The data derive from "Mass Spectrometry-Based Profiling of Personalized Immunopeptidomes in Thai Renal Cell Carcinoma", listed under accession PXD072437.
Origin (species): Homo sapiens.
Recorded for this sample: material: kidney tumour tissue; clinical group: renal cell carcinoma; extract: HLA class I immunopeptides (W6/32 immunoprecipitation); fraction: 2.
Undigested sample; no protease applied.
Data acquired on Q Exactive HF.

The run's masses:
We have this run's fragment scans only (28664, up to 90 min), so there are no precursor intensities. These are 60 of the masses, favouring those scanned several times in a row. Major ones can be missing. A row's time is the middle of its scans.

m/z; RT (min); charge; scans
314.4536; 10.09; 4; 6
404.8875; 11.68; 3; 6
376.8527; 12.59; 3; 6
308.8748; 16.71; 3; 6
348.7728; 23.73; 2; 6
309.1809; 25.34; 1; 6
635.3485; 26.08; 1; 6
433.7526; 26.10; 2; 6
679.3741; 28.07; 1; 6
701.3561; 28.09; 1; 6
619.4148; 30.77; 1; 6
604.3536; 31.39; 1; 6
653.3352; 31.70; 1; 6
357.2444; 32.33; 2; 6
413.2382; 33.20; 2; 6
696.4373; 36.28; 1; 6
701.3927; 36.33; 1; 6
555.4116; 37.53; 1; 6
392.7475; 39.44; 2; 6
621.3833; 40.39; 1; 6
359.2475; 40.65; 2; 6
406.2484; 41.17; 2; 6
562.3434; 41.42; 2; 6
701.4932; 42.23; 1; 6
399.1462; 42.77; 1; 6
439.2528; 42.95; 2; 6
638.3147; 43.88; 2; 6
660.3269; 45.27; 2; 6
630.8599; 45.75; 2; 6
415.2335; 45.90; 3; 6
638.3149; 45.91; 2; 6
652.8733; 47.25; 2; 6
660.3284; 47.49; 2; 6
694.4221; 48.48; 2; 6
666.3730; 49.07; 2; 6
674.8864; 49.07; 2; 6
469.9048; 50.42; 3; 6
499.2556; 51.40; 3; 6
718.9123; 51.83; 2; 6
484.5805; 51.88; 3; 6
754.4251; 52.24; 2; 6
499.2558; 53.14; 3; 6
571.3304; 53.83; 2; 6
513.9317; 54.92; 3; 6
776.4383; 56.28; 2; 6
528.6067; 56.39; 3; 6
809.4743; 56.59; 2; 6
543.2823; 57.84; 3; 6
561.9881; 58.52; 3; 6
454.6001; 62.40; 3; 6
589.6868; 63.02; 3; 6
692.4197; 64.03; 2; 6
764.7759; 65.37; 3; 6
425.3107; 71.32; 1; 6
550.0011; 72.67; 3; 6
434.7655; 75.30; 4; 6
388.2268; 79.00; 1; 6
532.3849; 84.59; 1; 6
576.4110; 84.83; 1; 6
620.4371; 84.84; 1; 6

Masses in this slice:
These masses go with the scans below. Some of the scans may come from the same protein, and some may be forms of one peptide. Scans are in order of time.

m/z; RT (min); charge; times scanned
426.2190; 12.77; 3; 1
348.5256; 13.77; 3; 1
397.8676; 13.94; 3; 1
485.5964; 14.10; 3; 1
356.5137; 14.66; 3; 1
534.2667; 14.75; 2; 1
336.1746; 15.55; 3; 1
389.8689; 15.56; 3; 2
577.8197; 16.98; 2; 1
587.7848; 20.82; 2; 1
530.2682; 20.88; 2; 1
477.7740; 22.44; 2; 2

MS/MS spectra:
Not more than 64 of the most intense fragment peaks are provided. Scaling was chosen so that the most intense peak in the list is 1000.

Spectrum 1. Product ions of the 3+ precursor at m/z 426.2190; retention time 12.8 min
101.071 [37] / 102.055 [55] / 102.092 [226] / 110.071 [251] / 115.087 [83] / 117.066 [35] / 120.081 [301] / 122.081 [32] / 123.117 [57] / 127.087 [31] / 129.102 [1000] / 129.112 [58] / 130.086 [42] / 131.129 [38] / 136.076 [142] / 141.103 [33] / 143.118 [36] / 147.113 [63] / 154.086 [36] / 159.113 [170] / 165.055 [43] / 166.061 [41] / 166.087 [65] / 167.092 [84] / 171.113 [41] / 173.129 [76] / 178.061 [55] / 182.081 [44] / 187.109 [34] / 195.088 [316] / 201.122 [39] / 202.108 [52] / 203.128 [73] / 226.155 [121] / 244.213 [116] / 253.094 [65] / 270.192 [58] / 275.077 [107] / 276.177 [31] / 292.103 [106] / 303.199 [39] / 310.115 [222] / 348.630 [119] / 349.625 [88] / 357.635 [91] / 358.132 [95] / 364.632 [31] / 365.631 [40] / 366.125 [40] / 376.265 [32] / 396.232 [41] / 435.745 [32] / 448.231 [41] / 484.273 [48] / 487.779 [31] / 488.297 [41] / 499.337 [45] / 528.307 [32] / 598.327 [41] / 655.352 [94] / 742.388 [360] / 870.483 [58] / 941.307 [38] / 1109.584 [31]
Identified fragments: imm H = 110.071, imm F = 120.081, imm R = 129.112, imm Y = 136.076, a2 = 167.092, y1 = 182.081, b2 = 195.088, b3-H2O = 292.103, b3 = 310.115, y7^2+ = 435.745, internal SGFR = 448.231, y8^2+ = 484.273, y5 = 655.352, y6 = 742.388, y7 = 870.483
Best match: GHDPKSGFRIY, 0.99

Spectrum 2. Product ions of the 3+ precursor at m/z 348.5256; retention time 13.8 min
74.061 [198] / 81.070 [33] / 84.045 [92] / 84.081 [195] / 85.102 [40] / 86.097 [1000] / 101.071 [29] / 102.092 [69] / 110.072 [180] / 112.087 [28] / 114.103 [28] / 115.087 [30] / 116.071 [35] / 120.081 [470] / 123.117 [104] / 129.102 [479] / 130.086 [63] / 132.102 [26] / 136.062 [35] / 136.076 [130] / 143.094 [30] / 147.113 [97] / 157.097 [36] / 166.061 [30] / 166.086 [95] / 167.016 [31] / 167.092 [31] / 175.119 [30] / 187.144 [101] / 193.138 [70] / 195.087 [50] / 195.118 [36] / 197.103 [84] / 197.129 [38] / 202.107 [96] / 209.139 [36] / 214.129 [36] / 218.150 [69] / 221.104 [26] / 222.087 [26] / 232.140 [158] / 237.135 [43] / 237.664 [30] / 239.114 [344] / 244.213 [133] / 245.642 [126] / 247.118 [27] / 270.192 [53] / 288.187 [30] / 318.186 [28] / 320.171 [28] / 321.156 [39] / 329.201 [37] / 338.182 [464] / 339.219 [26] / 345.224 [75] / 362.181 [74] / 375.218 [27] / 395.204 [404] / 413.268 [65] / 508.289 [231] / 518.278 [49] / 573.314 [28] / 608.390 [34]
Identified fragments: a1 = 74.061, imm L/I = 86.097, imm H = 110.072, imm R-NH3 = 112.087, imm Y = 136.076, internal VP = 197.129, internal HV-CO = 209.139, internal GR = 214.129, b2-H2O = 221.104, internal HV = 237.135, b2 = 239.114, b3-H2O = 320.171, y2-NH3 = 321.156, b3 = 338.182, y3 = 395.204, y4 = 508.289, b5-H2O = 518.278
Best match: THVPTLGRY, 0.95

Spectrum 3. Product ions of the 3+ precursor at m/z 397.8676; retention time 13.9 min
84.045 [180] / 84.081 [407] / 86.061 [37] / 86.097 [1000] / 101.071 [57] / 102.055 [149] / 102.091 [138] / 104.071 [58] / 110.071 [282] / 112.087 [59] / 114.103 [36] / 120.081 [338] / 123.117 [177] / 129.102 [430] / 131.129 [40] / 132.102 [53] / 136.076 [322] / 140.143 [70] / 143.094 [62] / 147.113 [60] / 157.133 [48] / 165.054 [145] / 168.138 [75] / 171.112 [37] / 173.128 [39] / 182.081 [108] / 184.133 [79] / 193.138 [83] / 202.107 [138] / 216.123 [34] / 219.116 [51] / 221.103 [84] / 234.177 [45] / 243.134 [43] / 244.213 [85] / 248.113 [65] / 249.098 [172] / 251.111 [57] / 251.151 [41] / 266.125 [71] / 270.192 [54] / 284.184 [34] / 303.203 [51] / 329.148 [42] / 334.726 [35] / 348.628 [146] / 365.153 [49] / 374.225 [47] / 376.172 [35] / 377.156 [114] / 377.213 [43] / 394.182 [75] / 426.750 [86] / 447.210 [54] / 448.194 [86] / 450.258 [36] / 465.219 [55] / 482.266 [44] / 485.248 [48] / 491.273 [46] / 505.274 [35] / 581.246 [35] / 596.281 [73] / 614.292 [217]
Identified fragments: imm E-H2O = 84.045, imm L/I = 86.097, a1 = 101.071, imm E = 102.055, imm H = 110.071, imm R-NH3 = 112.087, imm F = 120.081, imm Y = 136.076, y1 = 182.081, internal IE = 243.134, b2-H2O = 248.113, b2-NH3 = 249.098, b2 = 266.125, y2 = 329.148, b3-H2O = 376.172, b3-NH3 = 377.156, b3 = 394.182, b4-H2O = 447.210, b4-NH3 = 448.194, b4 = 465.219, y3 = 485.248, y4-H2O = 596.281, y4 = 614.292
Best match: QHQAIERFY, 0.99

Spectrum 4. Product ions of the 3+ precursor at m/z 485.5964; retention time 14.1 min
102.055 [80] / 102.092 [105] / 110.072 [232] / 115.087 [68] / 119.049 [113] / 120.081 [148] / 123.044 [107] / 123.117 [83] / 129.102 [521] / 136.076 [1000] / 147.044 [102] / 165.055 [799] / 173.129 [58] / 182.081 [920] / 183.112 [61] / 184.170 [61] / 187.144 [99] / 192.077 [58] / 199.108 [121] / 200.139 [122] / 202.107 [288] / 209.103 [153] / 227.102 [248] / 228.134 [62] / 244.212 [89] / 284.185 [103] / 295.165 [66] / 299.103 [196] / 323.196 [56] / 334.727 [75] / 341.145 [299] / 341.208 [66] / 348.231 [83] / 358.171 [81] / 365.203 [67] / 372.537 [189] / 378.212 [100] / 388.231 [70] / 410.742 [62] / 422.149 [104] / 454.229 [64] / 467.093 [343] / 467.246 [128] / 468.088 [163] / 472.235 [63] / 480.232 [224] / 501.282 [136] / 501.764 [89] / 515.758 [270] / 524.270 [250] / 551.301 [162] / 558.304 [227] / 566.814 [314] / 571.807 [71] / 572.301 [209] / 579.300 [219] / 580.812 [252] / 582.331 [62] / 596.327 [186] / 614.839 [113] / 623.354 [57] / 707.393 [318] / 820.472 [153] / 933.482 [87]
Identified fragments: imm E = 102.055, imm H = 110.072, imm Y = 136.076, y1 = 182.081, b2 = 209.103, y2 = 295.165, internal PEN = 341.145, b3 = 365.203, internal PENL = 454.229, b8^2+ = 467.246, b4 = 480.232, b9-NH3^2+ = 515.758, b9^2+ = 524.270, a5 = 551.301, b10-H2O^2+ = 571.807, b10-NH3^2+ = 572.301, b5 = 579.300, b10^2+ = 580.812, y10-H2O^2+ = 614.839, b6 = 707.393, b8 = 933.482
Best match: AHRDVKPENLLY, 0.99

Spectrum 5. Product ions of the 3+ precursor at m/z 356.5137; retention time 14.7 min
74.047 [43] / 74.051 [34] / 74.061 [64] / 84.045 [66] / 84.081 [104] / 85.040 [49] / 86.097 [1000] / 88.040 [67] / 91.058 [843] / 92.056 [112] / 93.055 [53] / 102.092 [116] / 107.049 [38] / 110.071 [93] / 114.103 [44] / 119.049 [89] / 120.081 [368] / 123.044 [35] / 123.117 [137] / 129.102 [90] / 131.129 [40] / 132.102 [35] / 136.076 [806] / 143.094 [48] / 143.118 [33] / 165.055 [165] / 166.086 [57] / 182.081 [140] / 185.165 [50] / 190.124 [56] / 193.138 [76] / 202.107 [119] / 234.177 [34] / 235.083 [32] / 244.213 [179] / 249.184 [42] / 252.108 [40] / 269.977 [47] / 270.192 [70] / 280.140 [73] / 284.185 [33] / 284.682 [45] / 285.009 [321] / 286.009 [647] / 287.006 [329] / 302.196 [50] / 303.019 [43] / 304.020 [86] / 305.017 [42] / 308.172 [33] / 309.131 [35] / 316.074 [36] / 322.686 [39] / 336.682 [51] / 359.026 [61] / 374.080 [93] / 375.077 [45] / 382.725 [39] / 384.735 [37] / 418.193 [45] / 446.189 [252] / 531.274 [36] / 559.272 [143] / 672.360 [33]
Identified fragments: imm L/I = 86.097, imm D = 88.040, imm H = 110.071, imm Y = 136.076, y1 = 182.081, b2-NH3 = 235.083, b2 = 252.108, b5^2+ = 280.140, internal GHI = 308.172, b3 = 309.131, b6^2+ = 336.682, a4 = 418.193, b4 = 446.189, a5 = 531.274, b5 = 559.272, b6 = 672.360
Best match: NHGHILVDY, 0.99

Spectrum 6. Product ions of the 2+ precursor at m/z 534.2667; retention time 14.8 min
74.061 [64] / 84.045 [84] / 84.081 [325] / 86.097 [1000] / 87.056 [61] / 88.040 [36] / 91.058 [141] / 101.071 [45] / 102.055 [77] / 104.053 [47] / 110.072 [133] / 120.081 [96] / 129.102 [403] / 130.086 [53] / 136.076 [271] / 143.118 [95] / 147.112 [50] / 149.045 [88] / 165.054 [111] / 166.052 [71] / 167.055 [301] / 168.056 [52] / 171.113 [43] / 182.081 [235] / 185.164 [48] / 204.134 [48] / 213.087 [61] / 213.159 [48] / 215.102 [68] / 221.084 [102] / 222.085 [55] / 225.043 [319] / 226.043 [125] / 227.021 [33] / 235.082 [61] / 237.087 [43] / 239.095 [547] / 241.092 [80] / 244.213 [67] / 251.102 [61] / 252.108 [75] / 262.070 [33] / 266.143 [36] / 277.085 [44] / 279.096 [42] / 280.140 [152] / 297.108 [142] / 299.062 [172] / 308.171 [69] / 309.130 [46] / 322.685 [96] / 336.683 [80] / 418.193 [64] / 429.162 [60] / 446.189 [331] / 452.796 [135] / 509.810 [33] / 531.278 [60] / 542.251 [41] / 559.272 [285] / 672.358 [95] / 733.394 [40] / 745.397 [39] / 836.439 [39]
Same neutral mass as scan 5, at another charge and at about the same time. Recurring here: scan 5's b2, b3, b4, b5, b5^2+, b6, b6^2+ and y1.
Identified fragments: imm L/I = 86.097, a1 = 87.056, imm D = 88.040, imm H = 110.072, imm Y = 136.076, y1 = 182.081, b2-NH3 = 235.082, b2 = 252.108, y2-H2O = 279.096, b5^2+ = 280.140, y2 = 297.108, internal GHI = 308.171, b3 = 309.130, b6^2+ = 336.683, a4 = 418.193, b4-NH3 = 429.162, b4 = 446.189, a5 = 531.278, b5-NH3 = 542.251, b5 = 559.272, b6 = 672.358
Best match: NHGHILVDY, 0.99

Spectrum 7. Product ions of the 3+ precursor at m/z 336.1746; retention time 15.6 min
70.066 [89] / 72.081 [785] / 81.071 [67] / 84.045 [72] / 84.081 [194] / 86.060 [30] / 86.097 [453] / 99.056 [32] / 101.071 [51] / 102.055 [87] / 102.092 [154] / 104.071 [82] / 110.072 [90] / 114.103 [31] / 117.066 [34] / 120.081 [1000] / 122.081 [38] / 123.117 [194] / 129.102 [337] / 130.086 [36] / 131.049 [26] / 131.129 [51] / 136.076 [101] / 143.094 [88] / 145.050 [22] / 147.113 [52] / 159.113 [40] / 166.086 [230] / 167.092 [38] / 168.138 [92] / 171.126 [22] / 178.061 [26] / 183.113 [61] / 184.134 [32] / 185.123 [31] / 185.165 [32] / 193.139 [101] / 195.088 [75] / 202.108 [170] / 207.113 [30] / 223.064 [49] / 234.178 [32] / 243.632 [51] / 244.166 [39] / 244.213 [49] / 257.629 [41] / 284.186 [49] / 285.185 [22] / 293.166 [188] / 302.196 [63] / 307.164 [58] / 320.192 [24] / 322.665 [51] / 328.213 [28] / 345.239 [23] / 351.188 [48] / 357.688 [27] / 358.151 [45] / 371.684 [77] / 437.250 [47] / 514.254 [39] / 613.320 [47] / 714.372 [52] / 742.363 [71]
Identified fragments: imm V = 72.081, imm E-H2O = 84.045, imm E = 102.055, imm H = 110.072, imm F = 120.081, imm Y = 136.076, y1 = 166.086, a2 = 167.092, b2 = 195.088, b4^2+ = 257.629, b5^2+ = 307.164, b3 = 351.188, b6^2+ = 371.684, b4 = 514.254, b5 = 613.320, a6 = 714.372, b6 = 742.363
Best match: GHRYVEVF, 0.99

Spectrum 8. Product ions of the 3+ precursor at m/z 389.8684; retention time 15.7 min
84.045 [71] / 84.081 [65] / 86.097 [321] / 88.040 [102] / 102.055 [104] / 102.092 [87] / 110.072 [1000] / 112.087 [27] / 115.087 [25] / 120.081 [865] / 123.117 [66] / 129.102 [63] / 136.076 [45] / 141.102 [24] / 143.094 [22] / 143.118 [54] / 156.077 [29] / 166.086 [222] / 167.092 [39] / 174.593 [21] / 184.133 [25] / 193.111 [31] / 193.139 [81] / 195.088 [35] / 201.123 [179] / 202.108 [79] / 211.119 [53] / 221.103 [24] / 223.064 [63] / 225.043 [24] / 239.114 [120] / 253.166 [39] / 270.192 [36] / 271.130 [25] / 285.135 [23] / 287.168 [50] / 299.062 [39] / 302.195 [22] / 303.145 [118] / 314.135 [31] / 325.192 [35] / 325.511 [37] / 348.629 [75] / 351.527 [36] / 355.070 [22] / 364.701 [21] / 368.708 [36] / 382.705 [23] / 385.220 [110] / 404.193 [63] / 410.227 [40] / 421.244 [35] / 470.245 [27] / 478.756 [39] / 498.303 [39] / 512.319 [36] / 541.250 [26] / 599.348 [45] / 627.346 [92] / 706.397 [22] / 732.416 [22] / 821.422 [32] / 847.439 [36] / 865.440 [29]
Identified fragments: imm E-H2O = 84.045, imm L/I = 86.097, a1 = 88.040, imm E = 102.055, imm H = 110.072, imm R-NH3 = 112.087, imm F = 120.081, y1 = 166.086, b3^2+ = 193.111, a2 = 201.123, internal HT-CO = 211.119, internal HT-H2O = 221.103, internal HT = 239.114, internal LR = 270.192, y4^2+ = 271.130, y2-H2O = 285.135, y2 = 303.145, y8^3+ = 351.527, b6^2+ = 382.705, b3 = 385.220, y3 = 404.193, y7^2+ = 470.245, b4 = 498.303, internal LRLE = 512.319, y4 = 541.250, a5 = 599.348, b5 = 627.346, b7-H2O = 847.439
Best match: DLRLEHTHF, 0.99

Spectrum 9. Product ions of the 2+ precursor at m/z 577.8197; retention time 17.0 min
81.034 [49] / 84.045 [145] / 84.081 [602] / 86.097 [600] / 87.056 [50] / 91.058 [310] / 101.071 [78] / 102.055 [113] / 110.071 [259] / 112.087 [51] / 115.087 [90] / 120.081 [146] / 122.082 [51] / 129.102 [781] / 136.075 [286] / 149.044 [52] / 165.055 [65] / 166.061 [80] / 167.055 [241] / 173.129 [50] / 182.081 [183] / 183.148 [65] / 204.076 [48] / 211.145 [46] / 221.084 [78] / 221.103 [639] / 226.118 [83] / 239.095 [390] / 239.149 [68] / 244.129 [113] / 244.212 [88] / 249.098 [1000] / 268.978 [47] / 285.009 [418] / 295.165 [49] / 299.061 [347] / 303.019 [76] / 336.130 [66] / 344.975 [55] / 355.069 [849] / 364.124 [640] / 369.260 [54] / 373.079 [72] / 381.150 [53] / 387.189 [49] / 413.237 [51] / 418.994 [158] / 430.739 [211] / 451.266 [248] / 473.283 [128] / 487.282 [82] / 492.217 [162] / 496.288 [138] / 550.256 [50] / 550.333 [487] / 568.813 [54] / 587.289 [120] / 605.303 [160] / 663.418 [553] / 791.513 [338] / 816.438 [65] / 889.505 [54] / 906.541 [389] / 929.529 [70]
Identified fragments: a1 = 84.045, imm K-NH3 = 84.081, imm L/I = 86.097, imm Q = 101.071, imm H = 110.071, imm R-NH3 = 112.087, imm Y = 136.075, y1 = 182.081, a2 = 221.103, internal DK = 244.129, b2 = 249.098, y2 = 295.165, a3 = 336.130, b3 = 364.124, internal LVR = 369.260, b7^2+ = 430.739, y3 = 451.266, b8^2+ = 487.282, b4 = 492.217, y4 = 550.333, precursor-H2O^2+ = 568.813, b5-H2O = 587.289, b5 = 605.303, y5 = 663.418, y6 = 791.513, y7-NH3 = 889.505, y7 = 906.541
Best match: (-17.03)-QHDKLVRLY, 0.99

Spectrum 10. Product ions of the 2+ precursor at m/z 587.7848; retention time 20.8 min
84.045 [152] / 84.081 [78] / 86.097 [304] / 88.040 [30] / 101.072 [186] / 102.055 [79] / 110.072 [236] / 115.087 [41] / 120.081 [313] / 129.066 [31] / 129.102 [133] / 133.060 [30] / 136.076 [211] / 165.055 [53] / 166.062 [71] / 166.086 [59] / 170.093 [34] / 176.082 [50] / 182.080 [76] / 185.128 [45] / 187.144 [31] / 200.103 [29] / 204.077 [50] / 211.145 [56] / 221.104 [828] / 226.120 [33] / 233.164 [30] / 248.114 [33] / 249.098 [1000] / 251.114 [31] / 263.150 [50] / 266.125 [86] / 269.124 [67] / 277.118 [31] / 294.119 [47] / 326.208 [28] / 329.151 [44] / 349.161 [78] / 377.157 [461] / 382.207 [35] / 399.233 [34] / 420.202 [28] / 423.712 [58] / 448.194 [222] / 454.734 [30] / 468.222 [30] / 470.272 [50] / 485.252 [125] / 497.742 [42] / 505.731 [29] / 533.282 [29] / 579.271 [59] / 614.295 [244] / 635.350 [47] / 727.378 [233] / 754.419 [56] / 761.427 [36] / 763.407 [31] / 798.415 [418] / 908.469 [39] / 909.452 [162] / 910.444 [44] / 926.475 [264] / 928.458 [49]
Relative to scan 3, the neutral mass is about 17.03 Da lighter. Shared peaks include scan 3's y1, y2, y3 and y4. Shifted by that mass: that scan's b2 to 249.098, b3 to 377.157, b4 to 448.194.
Identified fragments: a1 = 84.045, imm L/I = 86.097, imm Q = 101.072, imm E = 102.055, imm H = 110.072, imm F = 120.081, imm Y = 136.076, y1 = 182.080, internal AI = 185.128, internal QA = 200.103, a2 = 221.104, b2 = 249.098, internal HQ = 266.125, y2 = 329.151, a3 = 349.161, b3 = 377.157, internal IER = 399.233, a4 = 420.202, b7^2+ = 423.712, b4 = 448.194, y7-H2O^2+ = 454.734, y3-NH3 = 468.222, internal AIER = 470.272, y3 = 485.252, precursor-NH3^2+ = 579.271, y4 = 614.295, y5 = 727.378, y6 = 798.415, y7-H2O = 908.469, y7-NH3 = 909.452, y7 = 926.475
Best match: (-17.03)-QHQAIERFY, 0.99

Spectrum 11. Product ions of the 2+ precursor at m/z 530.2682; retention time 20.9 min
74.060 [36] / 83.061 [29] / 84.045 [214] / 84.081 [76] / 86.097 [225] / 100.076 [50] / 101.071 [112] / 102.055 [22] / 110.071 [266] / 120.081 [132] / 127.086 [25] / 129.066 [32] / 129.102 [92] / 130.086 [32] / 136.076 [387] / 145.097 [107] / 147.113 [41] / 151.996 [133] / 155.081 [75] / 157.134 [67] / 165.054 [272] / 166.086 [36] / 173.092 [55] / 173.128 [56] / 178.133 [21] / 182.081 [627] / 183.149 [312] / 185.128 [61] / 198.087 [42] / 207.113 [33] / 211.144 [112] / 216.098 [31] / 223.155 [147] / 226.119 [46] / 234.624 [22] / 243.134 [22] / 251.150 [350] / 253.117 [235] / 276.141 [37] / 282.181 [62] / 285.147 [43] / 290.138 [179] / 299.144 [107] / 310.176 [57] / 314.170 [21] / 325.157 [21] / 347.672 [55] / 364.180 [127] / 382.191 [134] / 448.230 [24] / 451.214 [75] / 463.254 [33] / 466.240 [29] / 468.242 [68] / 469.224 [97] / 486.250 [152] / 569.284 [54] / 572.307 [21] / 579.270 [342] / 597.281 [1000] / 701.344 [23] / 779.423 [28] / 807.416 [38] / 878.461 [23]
Identified fragments: imm Q-NH3 = 84.045, imm L/I = 86.097, imm Q = 101.071, imm H = 110.071, imm Y = 136.076, internal LA-CO = 157.134, y1 = 182.081, internal PL-CO = 183.149, internal LA = 185.128, internal SQ-H2O = 198.087, internal PL = 211.144, internal SQ = 216.098, a2 = 223.155, internal QP = 226.119, b2 = 251.150, y2 = 253.117, internal PLA = 282.181, b5-H2O^2+ = 290.138, b5^2+ = 299.144, b6^2+ = 347.672, b3-H2O = 364.180, b3 = 382.191, b4-H2O = 451.214, y4 = 463.254, b4 = 469.224, a5 = 569.284, b5-H2O = 579.270, b5 = 597.281, a7 = 779.423, b7 = 807.416, b8 = 878.461
Best match: HLMSQPLAY, 0.99

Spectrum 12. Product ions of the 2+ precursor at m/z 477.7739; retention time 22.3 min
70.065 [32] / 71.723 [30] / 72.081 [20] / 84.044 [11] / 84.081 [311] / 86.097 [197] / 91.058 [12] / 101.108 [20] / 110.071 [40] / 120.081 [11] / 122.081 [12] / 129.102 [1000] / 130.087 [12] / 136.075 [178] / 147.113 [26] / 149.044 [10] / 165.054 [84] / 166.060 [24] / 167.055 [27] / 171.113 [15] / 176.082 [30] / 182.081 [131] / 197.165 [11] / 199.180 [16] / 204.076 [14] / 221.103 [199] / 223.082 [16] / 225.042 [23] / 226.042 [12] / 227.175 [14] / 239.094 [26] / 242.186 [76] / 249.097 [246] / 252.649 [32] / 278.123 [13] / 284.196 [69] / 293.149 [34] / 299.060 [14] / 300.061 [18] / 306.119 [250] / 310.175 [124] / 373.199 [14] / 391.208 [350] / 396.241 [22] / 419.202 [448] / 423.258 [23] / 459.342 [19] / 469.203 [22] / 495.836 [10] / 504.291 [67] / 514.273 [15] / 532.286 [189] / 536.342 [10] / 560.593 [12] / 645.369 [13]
Identified fragments: a1 = 84.044, imm K-NH3 = 84.081, imm L/I = 86.097, imm K = 101.108, imm H = 110.071, imm Y = 136.075, internal GI = 171.113, y1 = 182.081, internal II-CO = 199.180, a2 = 221.103, internal II = 227.175, internal LK = 242.186, b2 = 249.097, a3 = 278.123, internal GII = 284.196, y2-NH3 = 293.149, b3 = 306.119, y2 = 310.175, a4 = 391.208, b4 = 419.202, y3 = 423.258, a5 = 504.291, b5-H2O = 514.273, b5 = 532.286, y4 = 536.342, b6 = 645.369
Best match: (-17.03)-QHGIILKY, 0.99

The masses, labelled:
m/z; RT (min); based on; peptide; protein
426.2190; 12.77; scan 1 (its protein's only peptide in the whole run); GHDPKSGFRIY; LTBP2 (rests on one peptide)
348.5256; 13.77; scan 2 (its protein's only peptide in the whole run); THVPTLGRY; LAMA5 (rests on one peptide)
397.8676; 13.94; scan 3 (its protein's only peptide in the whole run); QHQAIERFY; IL32 (rests on one peptide)
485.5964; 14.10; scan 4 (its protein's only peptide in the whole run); AHRDVKPENLLY; MAPKAPK2 (or a close relative) (rests on one peptide)
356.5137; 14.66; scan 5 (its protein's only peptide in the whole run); NHGHILVDY; GPI (rests on one peptide)
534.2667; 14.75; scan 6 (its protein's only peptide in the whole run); NHGHILVDY; GPI (rests on one peptide)
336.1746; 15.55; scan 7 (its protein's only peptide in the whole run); GHRYVEVF; HNRNPH1 (or a close relative) (rests on one peptide)
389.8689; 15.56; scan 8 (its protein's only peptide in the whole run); DLRLEHTHF; C11orf54 (rests on one peptide)
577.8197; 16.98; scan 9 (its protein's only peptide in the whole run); (-17.03)-QHDKLVRLY; LYN (rests on one peptide)
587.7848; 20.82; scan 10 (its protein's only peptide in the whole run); (-17.03)-QHQAIERFY; IL32 (rests on one peptide)
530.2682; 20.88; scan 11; HLMSQPLAY; BHMT
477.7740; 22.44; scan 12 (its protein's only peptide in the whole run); (-17.03)-QHGIILKY; ARL6IP1 (rests on one peptide)